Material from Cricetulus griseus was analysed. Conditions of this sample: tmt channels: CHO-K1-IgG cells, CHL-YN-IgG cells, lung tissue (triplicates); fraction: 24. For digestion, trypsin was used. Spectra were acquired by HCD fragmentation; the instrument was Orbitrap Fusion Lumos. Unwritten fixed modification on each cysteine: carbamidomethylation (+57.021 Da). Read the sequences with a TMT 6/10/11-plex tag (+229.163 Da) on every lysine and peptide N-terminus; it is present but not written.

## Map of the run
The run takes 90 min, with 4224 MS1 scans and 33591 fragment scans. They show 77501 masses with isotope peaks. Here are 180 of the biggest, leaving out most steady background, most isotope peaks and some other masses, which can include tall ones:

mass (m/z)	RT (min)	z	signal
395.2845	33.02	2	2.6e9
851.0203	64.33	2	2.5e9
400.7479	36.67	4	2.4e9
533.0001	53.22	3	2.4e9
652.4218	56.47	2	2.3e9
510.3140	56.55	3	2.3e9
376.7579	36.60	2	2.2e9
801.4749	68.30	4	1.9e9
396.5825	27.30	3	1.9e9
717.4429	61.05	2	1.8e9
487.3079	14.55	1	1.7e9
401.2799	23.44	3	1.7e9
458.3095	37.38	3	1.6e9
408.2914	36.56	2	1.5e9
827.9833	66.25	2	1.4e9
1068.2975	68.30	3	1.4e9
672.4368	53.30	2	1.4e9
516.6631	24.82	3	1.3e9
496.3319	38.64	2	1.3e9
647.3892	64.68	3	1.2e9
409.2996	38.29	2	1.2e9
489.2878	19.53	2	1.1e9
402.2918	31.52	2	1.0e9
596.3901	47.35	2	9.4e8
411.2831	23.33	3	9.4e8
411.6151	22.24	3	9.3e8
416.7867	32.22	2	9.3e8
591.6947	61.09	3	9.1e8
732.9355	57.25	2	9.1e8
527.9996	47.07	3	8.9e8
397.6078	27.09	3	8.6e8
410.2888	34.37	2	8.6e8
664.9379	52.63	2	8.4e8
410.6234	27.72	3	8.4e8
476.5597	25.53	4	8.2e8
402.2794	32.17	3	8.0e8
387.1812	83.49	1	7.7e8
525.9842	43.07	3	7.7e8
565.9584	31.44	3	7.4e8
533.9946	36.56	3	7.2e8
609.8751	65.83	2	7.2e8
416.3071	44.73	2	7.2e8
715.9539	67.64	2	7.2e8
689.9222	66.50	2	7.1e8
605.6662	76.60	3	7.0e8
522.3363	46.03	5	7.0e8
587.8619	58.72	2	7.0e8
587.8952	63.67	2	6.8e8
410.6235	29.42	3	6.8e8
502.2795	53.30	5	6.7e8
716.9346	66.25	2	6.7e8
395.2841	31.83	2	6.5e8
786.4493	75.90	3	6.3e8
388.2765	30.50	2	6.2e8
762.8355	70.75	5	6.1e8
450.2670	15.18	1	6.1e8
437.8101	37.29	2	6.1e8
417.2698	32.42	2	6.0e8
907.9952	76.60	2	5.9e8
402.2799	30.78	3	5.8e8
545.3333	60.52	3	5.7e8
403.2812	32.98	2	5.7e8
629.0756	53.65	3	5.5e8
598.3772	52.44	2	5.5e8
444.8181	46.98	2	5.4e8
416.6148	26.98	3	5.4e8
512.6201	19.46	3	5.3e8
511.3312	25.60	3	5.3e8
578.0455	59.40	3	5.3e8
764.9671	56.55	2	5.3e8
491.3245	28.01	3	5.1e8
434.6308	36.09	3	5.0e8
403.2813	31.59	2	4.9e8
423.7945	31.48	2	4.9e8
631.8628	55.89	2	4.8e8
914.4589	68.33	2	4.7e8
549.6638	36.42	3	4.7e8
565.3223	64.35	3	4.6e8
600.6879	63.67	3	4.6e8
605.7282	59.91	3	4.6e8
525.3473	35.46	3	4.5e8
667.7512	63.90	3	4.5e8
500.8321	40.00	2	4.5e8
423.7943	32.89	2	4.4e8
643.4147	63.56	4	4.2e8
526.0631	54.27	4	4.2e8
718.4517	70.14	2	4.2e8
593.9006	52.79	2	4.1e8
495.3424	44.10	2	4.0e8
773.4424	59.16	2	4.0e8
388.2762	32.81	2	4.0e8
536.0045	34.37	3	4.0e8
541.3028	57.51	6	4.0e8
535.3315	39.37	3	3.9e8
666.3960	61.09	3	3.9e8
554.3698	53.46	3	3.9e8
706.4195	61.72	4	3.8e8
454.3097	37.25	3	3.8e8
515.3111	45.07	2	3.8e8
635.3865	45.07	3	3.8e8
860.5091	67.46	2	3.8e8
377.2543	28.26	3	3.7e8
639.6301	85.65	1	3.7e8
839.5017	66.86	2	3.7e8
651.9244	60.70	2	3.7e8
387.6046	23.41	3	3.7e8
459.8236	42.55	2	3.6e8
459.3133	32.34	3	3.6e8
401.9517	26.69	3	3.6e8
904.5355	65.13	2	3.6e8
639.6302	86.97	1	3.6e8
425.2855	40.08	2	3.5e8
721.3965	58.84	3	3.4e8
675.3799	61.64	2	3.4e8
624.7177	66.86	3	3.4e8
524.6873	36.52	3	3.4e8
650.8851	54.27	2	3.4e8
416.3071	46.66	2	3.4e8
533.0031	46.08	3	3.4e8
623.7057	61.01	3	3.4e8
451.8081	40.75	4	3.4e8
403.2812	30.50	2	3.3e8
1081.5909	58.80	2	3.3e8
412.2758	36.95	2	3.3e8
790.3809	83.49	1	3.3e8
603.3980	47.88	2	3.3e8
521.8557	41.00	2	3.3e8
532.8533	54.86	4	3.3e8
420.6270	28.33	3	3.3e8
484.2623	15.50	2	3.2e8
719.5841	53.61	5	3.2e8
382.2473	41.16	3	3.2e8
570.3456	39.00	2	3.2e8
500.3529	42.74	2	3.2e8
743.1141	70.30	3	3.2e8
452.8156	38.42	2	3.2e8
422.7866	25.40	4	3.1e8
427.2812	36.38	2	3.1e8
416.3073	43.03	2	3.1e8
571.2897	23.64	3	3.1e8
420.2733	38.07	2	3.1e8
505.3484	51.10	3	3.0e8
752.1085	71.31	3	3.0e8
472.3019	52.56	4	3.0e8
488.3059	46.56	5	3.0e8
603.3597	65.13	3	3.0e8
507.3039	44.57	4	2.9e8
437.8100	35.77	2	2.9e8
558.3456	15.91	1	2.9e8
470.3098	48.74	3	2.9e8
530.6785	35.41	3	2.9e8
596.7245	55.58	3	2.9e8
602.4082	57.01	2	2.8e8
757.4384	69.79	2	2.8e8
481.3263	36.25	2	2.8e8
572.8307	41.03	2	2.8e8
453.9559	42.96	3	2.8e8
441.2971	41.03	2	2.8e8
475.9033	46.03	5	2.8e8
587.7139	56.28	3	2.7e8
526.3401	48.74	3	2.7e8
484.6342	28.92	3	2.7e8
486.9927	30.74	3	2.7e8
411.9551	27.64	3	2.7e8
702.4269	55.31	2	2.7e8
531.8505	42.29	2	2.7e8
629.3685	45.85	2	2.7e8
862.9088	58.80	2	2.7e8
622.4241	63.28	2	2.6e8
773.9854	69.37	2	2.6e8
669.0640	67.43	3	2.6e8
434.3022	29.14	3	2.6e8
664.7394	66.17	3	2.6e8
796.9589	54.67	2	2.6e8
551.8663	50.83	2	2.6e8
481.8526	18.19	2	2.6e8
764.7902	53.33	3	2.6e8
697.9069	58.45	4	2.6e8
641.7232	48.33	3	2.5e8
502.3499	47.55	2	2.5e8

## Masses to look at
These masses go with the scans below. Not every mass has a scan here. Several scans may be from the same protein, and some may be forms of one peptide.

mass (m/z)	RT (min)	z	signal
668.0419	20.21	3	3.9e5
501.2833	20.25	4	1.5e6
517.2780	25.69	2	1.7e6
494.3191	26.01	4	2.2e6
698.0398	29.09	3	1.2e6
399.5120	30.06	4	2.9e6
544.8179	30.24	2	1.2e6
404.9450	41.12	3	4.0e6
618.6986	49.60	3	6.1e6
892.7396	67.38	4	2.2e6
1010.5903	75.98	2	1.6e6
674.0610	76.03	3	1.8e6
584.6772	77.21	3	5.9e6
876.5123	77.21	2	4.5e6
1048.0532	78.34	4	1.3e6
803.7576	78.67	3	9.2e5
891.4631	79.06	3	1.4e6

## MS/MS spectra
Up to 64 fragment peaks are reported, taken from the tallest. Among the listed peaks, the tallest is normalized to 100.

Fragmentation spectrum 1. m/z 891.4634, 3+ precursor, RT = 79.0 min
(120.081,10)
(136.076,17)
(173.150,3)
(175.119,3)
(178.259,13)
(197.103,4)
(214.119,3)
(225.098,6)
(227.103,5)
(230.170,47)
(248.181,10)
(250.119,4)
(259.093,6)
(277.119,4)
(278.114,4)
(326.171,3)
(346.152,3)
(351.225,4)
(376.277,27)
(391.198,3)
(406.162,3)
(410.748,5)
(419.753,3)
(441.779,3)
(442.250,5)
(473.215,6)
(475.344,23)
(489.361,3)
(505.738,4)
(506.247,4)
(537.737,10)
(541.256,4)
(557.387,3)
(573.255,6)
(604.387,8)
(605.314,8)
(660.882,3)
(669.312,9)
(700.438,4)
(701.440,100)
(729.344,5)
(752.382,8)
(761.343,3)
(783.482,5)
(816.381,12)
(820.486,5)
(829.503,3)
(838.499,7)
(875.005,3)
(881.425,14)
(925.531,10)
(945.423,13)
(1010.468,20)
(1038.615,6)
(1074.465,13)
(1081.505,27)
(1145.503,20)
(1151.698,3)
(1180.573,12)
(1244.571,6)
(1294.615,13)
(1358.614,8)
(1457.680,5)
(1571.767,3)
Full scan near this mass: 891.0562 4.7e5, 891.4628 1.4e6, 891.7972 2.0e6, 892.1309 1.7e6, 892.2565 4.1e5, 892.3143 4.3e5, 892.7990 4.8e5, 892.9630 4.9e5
Candidate peptides:
- M(+15.99)EYFEEAVNYLLSHPEVK: confident
Identified fragments:
mz,ion
376.277,y1
475.344,y2
604.387,y3
701.440,y4
351.225,y4 2+
838.499,y5
419.753,y5 2+
925.531,y6
1038.615,y7
1151.698,y8
506.247,b2
669.312,b3
816.381,b4
945.423,b5
1074.465,b6
1145.503,b7
1244.571,b8
1358.614,b9
820.486,y5-H2O
410.748,y5-H2O 2+
442.250,b2-CH4SO
605.314,b3-CH4SO
752.382,b4-CH4SO
881.425,b5-CH4SO
1010.468,b6-CH4SO
1081.505,b7-CH4SO
1180.573,b8-CH4SO
1294.615,b9-CH4SO
1457.680,b10-CH4SO
197.103,int. SH-CO
214.119,int. VN
225.098,int. SH
227.103,int. PE
250.119,int. NY-CO
259.093,int. EE
277.119,int. FE
278.114,int. NY
326.171,int. PEV
391.198,int. NYL
406.162,int. FEE
120.081,immonium F
136.076,immonium Y
230.170,whole tag

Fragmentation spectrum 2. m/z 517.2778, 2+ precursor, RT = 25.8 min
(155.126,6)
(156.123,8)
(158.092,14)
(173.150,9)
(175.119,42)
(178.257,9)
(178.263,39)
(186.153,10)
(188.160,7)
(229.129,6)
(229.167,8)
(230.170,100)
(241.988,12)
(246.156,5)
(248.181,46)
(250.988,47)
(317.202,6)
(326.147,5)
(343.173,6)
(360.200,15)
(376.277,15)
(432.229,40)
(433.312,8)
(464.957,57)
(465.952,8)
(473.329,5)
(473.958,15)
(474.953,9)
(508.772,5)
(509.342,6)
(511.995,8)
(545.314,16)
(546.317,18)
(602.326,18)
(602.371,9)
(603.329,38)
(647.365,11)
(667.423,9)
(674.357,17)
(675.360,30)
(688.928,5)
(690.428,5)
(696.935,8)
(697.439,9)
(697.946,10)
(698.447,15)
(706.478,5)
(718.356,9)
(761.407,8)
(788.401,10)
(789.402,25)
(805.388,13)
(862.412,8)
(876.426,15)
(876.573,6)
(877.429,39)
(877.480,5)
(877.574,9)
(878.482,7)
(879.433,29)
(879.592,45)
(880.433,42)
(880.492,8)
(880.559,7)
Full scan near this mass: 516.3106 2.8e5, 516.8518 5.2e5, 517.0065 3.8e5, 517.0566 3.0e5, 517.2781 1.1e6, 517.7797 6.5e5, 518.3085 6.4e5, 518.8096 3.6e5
Candidate peptides:
- SDLENAR: confident
Identified fragments:
mz,ion
175.119,y1
246.156,y2
360.200,y3
602.326,y5
317.202,b1
432.229,b2
545.314,b3
674.357,b4
788.401,b5
158.092,y1-NH3
229.129,y2-NH3
343.173,y3-NH3
230.170,whole tag

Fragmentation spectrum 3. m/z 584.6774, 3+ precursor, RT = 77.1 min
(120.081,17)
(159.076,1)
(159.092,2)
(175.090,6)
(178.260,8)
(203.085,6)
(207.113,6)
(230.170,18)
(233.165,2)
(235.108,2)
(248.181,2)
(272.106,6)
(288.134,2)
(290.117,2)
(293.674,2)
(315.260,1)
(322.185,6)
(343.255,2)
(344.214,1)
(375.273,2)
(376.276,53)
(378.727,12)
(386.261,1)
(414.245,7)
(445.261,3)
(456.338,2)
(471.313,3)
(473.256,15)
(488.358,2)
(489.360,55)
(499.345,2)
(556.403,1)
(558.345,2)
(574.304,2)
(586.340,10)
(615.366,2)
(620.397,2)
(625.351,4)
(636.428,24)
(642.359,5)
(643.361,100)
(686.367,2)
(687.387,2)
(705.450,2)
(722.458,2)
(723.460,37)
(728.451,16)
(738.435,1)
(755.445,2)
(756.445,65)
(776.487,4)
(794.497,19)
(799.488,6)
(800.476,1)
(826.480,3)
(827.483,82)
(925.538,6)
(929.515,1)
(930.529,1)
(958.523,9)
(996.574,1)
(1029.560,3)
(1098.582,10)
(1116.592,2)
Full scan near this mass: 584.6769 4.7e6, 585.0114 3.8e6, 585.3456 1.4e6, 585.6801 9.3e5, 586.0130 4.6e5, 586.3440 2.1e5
Candidate peptides:
- GGELGLAMASFLK: confident
Identified fragments:
mz,ion
376.276,y1
489.360,y2
636.428,y3
723.460,y4
794.497,y5
925.538,y6
996.574,y7
344.214,b2
473.256,b3
586.340,b4
643.361,b5
756.445,b6
827.483,b7
958.523,b8
1029.560,b9
1116.592,b10
705.450,y4-H2O
776.487,y5-H2O
625.351,b5-H2O
738.435,b6-H2O
1098.582,b10-H2O
445.261,a3
558.345,a4
615.366,a5
728.451,a6
799.488,a7
930.529,a8
159.076,int. AS
175.090,int. AM-CO
203.085,int. AM
207.113,int. SF-CO
235.108,int. SF
272.106,int. MAS-H2O
290.117,int. MAS
120.081,immonium F
230.170,whole tag

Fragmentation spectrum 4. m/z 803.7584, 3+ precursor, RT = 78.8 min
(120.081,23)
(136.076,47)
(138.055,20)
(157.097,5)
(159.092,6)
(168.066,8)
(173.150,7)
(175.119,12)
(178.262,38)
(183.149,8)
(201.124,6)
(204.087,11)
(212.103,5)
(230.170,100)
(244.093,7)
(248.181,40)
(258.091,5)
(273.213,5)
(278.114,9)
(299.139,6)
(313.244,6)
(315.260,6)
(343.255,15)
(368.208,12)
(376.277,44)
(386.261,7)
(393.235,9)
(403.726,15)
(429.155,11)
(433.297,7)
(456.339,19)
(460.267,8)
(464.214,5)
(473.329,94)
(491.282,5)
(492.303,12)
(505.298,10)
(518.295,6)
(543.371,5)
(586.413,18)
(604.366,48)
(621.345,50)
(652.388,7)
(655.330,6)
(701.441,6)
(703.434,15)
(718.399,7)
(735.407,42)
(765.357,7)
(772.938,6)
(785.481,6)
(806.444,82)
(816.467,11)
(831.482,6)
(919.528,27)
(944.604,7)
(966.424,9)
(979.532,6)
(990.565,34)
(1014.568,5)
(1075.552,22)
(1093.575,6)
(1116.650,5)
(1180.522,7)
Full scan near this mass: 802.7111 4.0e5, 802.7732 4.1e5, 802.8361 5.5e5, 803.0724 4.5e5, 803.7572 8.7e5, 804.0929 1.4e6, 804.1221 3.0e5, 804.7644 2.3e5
Candidate peptides:
- GFAVMALAYYNYDDLPK: confident
Identified fragments:
mz,ion
376.277,y1
473.329,y2
586.413,y3
701.441,y4
816.467,y5
979.532,y6
1093.575,y7
505.298,b3
604.366,b4
735.407,b5
806.444,b6
919.528,b7
990.565,b8
278.114,int. YN
120.081,immonium F
136.076,immonium Y
230.170,whole tag

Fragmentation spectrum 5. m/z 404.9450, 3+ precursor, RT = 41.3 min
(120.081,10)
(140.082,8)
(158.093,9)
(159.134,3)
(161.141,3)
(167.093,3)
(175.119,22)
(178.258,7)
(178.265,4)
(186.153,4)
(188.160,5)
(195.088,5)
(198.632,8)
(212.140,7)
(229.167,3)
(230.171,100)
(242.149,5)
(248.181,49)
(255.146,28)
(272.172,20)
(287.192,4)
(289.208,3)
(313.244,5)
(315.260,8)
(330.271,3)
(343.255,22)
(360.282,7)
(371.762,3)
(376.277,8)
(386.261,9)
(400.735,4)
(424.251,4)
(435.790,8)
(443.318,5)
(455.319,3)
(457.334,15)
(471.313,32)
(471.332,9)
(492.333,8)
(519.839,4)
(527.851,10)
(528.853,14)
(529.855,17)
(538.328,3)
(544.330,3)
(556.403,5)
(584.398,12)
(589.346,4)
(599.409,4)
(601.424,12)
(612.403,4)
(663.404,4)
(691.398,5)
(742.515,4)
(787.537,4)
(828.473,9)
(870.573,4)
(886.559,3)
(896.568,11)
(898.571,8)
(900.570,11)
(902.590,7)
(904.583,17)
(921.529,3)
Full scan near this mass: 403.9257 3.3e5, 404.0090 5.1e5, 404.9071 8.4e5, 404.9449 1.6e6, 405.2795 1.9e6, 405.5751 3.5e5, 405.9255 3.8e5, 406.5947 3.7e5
Candidate peptides:
- LGAIPKR: possible
- LGAIKPR: unlikely
Identified fragments, taking the likeliest candidate:
mz,ion
175.119,y1
742.515,y4
371.762,y4 2+
870.573,y6
435.790,y6 2+
343.255,b1
471.313,b3
584.398,b4
158.093,y1-NH3
612.403,y3-NH3
315.260,a1
443.318,a3
556.403,a4
242.149,int. GAI
230.171,whole tag

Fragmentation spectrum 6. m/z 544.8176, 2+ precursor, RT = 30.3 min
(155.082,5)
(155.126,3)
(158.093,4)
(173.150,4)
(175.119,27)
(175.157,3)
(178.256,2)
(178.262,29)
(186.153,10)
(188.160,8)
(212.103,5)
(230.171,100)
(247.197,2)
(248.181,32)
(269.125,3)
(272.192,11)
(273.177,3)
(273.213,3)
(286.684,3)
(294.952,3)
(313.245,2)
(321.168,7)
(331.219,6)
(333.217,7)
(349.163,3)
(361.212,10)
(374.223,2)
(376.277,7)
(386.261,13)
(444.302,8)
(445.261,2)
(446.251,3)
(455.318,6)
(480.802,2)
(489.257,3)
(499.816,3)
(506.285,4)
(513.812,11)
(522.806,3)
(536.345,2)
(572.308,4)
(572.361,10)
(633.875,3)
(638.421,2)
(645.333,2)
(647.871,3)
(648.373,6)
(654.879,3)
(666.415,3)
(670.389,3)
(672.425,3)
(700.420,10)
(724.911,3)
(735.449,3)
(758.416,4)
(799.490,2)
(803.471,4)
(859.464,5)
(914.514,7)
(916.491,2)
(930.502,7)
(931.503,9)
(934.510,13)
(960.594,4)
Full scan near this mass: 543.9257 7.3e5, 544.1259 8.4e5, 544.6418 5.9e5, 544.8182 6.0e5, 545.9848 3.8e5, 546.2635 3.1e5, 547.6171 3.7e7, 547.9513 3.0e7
Candidate peptides:
- TLQQVDR: confident
Identified fragments:
mz,ion
175.119,y1
645.333,y5
758.416,y6
331.219,b1
444.302,b2
572.361,b3
700.420,b4
799.490,b5
914.514,b6
158.093,y1-NH3
672.425,a4
230.171,whole tag

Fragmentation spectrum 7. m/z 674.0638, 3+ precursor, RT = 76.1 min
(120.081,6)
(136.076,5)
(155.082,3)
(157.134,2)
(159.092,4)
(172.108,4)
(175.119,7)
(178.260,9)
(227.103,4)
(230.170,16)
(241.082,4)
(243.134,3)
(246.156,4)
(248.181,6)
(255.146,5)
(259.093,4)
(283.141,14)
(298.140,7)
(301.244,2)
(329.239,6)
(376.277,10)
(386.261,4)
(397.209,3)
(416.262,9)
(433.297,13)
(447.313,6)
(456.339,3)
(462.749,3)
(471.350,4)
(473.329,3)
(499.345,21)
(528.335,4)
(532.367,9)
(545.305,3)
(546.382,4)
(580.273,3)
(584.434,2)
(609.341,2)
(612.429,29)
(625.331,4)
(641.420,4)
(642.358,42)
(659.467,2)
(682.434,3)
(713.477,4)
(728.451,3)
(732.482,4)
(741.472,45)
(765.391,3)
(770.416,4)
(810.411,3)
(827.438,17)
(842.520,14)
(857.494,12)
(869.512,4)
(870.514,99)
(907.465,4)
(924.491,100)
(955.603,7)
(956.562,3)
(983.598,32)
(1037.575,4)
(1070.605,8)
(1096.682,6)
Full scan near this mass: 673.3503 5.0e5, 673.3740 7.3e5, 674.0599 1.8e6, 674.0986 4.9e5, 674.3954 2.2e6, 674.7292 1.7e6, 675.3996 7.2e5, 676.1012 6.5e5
Candidate peptides:
- VGLLEELLPGQPEAVAR: confident
Identified fragments:
mz,ion
175.119,y1
246.156,y2
416.262,y4
545.305,y5
642.358,y6
770.416,y7
827.438,y8
924.491,y9
462.749,y9 2+
1037.575,y10
329.239,b1
386.261,b2
499.345,b3
612.429,b4
741.472,b5
870.514,b6
983.598,b7
1096.682,b8
625.331,y6-NH3
810.411,y8-NH3
907.465,y9-NH3
301.244,a1
471.350,a3
584.434,a4
713.477,a5
842.520,a6
955.603,a7
155.082,int. PG
227.103,int. PE
241.082,int. EE-H2O
243.134,int. LE
259.093,int. EE
283.141,int. PGQ
298.140,int. PEA
397.209,int. PEAV
580.273,int. PGQPEA
230.170,whole tag

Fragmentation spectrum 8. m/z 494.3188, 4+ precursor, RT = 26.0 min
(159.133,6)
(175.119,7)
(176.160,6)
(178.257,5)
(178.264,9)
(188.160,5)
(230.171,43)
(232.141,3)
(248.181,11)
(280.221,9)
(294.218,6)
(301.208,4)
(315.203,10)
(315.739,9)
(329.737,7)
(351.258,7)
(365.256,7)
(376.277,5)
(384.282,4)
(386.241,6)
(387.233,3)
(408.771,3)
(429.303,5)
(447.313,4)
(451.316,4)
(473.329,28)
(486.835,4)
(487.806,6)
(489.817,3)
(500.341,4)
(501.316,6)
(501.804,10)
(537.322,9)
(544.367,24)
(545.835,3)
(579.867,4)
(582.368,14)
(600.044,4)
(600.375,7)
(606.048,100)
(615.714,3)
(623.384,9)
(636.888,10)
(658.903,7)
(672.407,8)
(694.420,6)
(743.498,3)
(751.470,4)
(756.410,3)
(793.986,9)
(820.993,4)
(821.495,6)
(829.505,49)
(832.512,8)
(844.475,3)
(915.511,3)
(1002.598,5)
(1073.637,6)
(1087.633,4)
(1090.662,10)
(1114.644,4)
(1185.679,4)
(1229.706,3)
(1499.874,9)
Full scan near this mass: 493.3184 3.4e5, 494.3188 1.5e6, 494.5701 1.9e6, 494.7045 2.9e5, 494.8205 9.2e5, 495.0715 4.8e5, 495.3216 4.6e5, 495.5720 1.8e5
Candidate peptides:
- KAALEEVERLK via the M+1 peak: unlikely
Identified fragments:
mz,ion
376.277,y1
294.218,b1 2+
329.737,b2 2+
365.256,b3 2+
600.375,b7 2+
230.171,whole tag

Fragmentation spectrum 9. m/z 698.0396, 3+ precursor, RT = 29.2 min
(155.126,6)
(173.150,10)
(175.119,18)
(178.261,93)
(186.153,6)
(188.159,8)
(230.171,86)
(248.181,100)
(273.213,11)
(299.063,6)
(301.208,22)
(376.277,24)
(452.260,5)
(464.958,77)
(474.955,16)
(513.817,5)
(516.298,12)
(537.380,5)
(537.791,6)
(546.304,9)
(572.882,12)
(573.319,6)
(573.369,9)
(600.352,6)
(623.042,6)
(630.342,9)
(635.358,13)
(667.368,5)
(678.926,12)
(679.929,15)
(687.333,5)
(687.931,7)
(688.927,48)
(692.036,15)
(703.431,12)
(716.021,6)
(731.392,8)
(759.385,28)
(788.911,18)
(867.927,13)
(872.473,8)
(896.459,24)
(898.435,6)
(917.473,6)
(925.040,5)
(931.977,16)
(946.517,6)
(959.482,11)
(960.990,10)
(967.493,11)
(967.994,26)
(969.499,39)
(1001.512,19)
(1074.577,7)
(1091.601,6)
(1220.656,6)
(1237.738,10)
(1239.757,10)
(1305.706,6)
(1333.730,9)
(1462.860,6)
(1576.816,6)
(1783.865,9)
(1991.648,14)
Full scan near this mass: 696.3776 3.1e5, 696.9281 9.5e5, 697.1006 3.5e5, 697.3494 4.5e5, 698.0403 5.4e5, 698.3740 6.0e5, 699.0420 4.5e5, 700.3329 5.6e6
Candidate peptides:
- ASQGGELEQNETSRK: confident
Identified fragments:
mz,ion
376.277,y1
1091.601,y7
546.304,y7 2+
1220.656,y8
1333.730,y9
667.368,y9 2+
1576.816,y12
788.911,y12 2+
896.459,y14 2+
301.208,b1
516.298,b3
573.319,b4
630.342,b5
759.385,b6
872.473,b7
1001.512,b8
703.431,y4-NH3
946.517,y6-NH3
1074.577,y7-NH3
537.791,y7-NH3 2+
273.213,a1
731.392,a6
692.036,prec-H2O 3+
230.171,whole tag

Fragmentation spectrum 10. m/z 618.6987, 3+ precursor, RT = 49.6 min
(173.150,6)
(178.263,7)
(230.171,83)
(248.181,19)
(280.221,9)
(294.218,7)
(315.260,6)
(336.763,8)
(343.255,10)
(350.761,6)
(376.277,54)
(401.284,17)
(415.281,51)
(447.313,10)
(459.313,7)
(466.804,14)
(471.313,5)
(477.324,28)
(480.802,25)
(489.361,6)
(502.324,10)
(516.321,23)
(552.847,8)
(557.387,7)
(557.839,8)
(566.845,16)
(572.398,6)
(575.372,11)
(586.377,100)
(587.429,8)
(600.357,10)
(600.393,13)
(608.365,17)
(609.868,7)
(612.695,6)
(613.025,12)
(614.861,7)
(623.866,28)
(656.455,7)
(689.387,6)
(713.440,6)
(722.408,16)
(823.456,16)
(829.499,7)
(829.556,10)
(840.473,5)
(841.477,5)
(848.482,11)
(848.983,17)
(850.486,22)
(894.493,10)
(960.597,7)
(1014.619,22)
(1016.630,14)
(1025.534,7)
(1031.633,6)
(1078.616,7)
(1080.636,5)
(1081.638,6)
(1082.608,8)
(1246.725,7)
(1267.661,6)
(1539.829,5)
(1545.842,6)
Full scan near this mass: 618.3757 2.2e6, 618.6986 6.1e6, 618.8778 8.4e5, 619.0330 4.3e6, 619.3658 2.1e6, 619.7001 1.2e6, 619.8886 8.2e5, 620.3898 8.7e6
Candidate peptides:
- KLEMATNMTK: confident
Identified fragments:
mz,ion
376.277,y1
477.324,y2
608.365,y3
722.408,y4
823.456,y5
894.493,y6
1025.534,y7
1267.661,y9
587.429,b1
294.218,b1 2+
350.761,b2 2+
829.556,b3
415.281,b3 2+
960.597,b4
480.802,b4 2+
1031.633,b5
516.321,b5 2+
566.845,b6 2+
1246.725,b7
623.866,b7 2+
689.387,b8 2+
459.313,y2-H2O
557.839,b6-H2O 2+
614.861,b7-H2O 2+
612.695,prec-H2O 3+
613.025,prec-NH3 3+
230.171,whole tag

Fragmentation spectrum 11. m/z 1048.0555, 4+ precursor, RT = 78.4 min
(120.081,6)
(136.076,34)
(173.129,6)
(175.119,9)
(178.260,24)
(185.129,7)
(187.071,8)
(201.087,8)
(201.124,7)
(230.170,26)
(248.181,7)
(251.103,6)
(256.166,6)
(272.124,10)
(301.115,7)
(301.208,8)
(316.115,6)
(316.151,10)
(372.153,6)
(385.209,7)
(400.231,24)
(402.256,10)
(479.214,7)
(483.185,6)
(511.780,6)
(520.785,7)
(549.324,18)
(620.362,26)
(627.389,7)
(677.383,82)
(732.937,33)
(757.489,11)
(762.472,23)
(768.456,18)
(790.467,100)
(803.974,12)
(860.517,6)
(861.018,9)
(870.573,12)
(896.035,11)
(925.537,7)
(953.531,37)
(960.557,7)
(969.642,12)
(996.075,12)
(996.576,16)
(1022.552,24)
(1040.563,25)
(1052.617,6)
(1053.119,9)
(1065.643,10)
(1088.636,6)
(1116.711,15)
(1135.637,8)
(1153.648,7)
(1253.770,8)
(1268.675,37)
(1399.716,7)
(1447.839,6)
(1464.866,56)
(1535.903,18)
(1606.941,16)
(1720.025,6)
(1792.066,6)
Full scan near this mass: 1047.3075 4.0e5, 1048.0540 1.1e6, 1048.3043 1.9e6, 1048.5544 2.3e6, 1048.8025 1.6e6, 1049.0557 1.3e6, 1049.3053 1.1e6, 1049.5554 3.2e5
Candidate peptides:
- ATFAGLYSLDMGEEGDQAIAEALAAPNHFVLKPQR: confident
Identified fragments:
mz,ion
175.119,y1
400.231,y3
757.489,y4
870.573,y5
969.642,y6
1116.711,y7
1253.770,y8
627.389,y8 2+
1464.866,y10
732.937,y10 2+
1535.903,y11
768.456,y11 2+
1606.941,y12
803.974,y12 2+
1720.025,y13
860.517,y13 2+
896.035,y14 2+
960.557,y15 2+
996.075,y16 2+
1052.617,y17 2+
301.208,b1
402.256,b2
549.324,b3
620.362,b4
677.383,b5
790.467,b6
953.531,b7
1040.563,b8
1153.648,b9
1268.675,b10
1399.716,b11
1447.839,y10-NH3
1022.552,b8-H2O
1135.637,b9-H2O
762.472,a6
925.537,a7
173.129,int. SL-CO
185.129,int. AI
187.071,int. GE
201.087,int. AE
201.124,int. SL
251.103,int. YS
256.166,int. AIA
272.124,int. AEA
301.115,int. GDQ
316.115,int. GEE
316.151,int. SLD
372.153,int. GDQA
385.209,int. AIAE
479.214,int. YSLD
120.081,immonium F
136.076,immonium Y
230.170,whole tag
861.018,y13 2+ isotope
996.576,y16 2+ isotope
1053.119,y17 2+ isotope

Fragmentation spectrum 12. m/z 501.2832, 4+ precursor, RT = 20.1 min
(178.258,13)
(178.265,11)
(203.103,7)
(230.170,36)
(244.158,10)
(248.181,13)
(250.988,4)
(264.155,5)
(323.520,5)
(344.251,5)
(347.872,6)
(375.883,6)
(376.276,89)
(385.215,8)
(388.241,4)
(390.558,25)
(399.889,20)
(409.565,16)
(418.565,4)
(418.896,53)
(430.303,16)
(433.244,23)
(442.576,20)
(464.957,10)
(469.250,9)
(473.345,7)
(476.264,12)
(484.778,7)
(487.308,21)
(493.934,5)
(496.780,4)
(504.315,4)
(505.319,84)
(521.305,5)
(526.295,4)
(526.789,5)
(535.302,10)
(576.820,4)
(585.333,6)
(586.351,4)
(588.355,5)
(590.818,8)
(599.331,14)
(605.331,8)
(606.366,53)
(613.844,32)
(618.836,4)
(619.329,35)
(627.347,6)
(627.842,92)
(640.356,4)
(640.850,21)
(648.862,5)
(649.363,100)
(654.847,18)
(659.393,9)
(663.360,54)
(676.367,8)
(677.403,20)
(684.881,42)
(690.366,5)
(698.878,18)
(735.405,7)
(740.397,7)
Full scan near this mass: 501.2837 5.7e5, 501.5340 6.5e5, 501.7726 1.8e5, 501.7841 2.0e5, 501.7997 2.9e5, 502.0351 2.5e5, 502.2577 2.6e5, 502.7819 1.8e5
Candidate peptides:
- RAERPETQGAATEK: confident
Identified fragments:
mz,ion
376.276,y1
505.319,y2
606.366,y3
677.403,y4
586.351,b3
484.778,b6 2+
323.520,b6 3+
535.302,b7 2+
599.331,b8 2+
399.889,b8 3+
627.842,b9 2+
418.896,b9 3+
663.360,b10 2+
442.576,b10 3+
698.878,b11 2+
487.308,y2-H2O
244.158,y2-H2O 2+
588.355,y3-H2O
659.393,y4-H2O
476.264,b6-NH3 2+
526.295,b7-H2O 2+
526.789,b7-NH3 2+
590.818,b8-NH3 2+
618.836,b9-H2O 2+
619.329,b9-NH3 2+
654.847,b10-NH3 2+
690.366,b11-NH3 2+
740.397,b12-H2O 2+
496.780,prec-H2O 4+
230.170,whole tag

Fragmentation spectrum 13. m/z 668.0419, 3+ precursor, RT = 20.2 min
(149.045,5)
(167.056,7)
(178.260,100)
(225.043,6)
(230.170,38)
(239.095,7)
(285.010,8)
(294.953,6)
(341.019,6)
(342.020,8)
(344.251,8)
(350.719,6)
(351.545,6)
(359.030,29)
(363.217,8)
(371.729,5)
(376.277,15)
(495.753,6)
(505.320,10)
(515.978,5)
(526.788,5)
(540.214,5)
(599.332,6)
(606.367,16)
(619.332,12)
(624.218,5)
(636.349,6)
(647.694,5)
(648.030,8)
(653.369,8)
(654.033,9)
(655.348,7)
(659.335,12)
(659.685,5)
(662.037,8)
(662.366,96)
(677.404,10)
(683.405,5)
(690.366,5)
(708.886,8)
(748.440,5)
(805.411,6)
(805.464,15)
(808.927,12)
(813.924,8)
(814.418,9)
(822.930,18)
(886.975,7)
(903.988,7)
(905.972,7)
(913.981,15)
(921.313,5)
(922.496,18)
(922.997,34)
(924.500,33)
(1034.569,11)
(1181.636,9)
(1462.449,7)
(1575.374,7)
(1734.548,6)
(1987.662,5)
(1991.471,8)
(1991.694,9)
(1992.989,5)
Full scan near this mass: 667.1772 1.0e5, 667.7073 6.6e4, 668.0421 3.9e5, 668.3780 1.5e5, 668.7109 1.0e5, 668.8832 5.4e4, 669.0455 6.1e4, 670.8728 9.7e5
Same neutral mass as scan 12, at another charge and at about the same time. Shared peaks include scan 12's b8 2+, y1, y2, y3 and y4.
Candidate peptides:
- RAERPETQGAATEK: confident
Identified fragments:
mz,ion
376.277,y1
505.320,y2
606.367,y3
677.404,y4
748.440,y5
805.464,y6
1034.569,y8
708.886,y11 2+
808.927,y13 2+
371.729,b4 2+
599.332,b8 2+
813.924,b13 2+
363.217,b4-NH3 2+
526.788,b7-NH3 2+
619.332,b9-NH3 2+
690.366,b11-NH3 2+
805.411,b13-NH3 2+
662.037,prec-H2O 3+
662.366,prec-NH3 3+
230.170,whole tag

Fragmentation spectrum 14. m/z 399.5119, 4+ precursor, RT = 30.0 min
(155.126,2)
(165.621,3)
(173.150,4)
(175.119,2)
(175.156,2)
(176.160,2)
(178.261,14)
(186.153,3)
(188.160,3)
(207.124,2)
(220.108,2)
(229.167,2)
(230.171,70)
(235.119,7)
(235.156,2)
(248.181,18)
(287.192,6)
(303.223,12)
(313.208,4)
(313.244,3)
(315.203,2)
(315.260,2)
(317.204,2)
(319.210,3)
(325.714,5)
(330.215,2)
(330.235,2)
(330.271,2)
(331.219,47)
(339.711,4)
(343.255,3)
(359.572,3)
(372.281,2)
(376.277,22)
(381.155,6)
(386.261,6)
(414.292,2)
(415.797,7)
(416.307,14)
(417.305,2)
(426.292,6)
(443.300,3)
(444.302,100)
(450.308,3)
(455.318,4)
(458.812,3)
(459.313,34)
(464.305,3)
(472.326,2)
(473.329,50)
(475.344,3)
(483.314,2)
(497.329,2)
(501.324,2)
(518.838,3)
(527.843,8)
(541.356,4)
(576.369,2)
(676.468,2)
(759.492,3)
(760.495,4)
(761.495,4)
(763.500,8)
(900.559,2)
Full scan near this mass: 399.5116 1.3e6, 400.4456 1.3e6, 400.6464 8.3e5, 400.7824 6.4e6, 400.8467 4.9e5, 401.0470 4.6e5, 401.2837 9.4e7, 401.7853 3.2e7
Candidate peptides:
- TLPHSKPK: confident
Identified fragments:
mz,ion
376.277,y1
473.329,y2
415.797,y3 2+
459.313,y4 2+
527.843,y5 2+
576.369,y6 2+
331.219,b1
444.302,b2
541.356,b3
339.711,b4 2+
455.318,y2-H2O
450.308,y4-H2O 2+
518.838,y5-H2O 2+
426.292,b2-H2O
303.223,a1
416.307,a2
207.124,int. PH-CO
235.119,int. PH
230.171,whole tag

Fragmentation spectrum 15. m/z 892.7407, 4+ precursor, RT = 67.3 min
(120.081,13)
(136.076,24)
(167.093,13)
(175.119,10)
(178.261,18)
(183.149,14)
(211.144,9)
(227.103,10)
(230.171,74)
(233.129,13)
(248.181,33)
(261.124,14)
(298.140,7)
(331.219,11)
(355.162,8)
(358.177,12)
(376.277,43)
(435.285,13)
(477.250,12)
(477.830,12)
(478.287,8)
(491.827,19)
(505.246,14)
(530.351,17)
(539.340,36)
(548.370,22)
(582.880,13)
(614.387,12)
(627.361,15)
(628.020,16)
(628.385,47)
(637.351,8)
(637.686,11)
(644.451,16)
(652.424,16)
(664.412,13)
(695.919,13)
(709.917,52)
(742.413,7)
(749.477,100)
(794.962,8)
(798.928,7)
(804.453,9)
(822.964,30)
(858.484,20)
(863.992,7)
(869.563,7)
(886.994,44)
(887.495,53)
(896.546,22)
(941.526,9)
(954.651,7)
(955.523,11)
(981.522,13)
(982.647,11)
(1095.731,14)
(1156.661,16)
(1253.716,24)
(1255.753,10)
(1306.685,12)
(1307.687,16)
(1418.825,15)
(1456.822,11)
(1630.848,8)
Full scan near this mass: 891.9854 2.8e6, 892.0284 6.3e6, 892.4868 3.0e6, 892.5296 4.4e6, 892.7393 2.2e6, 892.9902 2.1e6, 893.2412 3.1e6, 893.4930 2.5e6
Candidate peptides:
- GKPQIICYPEAGHYIEPPYFPLYK: confident
Identified fragments:
mz,ion
376.277,y1
539.340,y2
652.424,y3
749.477,y4
896.546,y5
1156.661,y7
1253.716,y8
627.361,y8 2+
644.451,b2
869.563,b4
435.285,b4 2+
982.647,b5
491.827,b5 2+
1095.731,b6
548.370,b6 2+
1255.753,b7
628.385,b7 2+
1418.825,b8
709.917,b8 2+
822.964,b10 2+
858.484,b11 2+
886.994,b12 2+
955.523,b13 2+
637.351,b13 3+
954.651,a5
183.149,int. PL-CO
211.144,int. PL
227.103,int. PE
233.129,int. YP-CO
261.124,int. YP
298.140,int. PEA
355.162,int. PEAG
358.177,int. PPY
505.246,int. PPYF
120.081,immonium F
136.076,immonium Y
230.171,whole tag
637.686,b13 3+ isotope
887.495,b12 2+ isotope

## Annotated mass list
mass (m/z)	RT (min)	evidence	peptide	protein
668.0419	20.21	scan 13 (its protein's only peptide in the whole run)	RAERPETQGAATEK	Rin1 (rests on one peptide)
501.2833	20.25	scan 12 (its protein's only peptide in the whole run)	RAERPETQGAATEK	Rin1 (rests on one peptide)
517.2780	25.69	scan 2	SDLENAR	Sacs
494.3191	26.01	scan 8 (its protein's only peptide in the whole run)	KAALEEVERLK via the M+1 peak (only a guess)	PLEC, if the peptide is right (rests on one peptide)
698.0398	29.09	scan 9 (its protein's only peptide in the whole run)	ASQGGELEQNETSRK	Secisbp2 (rests on one peptide)
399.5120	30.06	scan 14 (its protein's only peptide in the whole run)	TLPHSKPK	Wdr46 (rests on one peptide)
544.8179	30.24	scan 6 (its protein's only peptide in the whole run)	TLQQVDR	Mettl13 (rests on one peptide)
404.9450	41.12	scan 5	LGAIPKR (uncertain)	Sacs, if the peptide is right
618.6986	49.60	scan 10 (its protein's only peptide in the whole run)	KLEMATNMTK	Swap70 (rests on one peptide)
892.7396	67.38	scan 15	GKPQIICYPEAGHYIEPPYFPLYK	Acyl-coenzyme A thioesterase 1 (A0A8C2LJS3)
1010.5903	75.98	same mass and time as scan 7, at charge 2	VGLLEELLPGQPEAVAR	Gss
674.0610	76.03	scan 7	VGLLEELLPGQPEAVAR	Gss
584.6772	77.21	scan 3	GGELGLAMASFLK	Acyl-coenzyme A thioesterase 1 (A0A8C2LJS3)
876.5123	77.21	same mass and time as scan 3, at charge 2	GGELGLAMASFLK	Acyl-coenzyme A thioesterase 1 (A0A8C2LJS3)
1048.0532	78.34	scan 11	ATFAGLYSLDMGEEGDQAIAEALAAPNHFVLKPQR	Gss
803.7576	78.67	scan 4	GFAVMALAYYNYDDLPK	Acyl-coenzyme A thioesterase 1 (A0A8C2LJS3)
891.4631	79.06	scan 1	M(+15.99)EYFEEAVNYLLSHPEVK	Acyl-coenzyme A thioesterase 1 (A0A8C2LJS3)

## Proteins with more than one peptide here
- Scans 1, 3, 4 and 15: 4 peptides of Acyl-coenzyme A thioesterase 1 (LOC100772859, A0A8C2LJS3). These scans cover residues 225-241, 248-265, 277-289 and 389-412 of its 455 residues.
- Scans 7 and 11: 2 peptides of Glutathione synthetase (Gss, G3HAP7). These scans cover residues 314-330 and 333-367 of its 474 residues.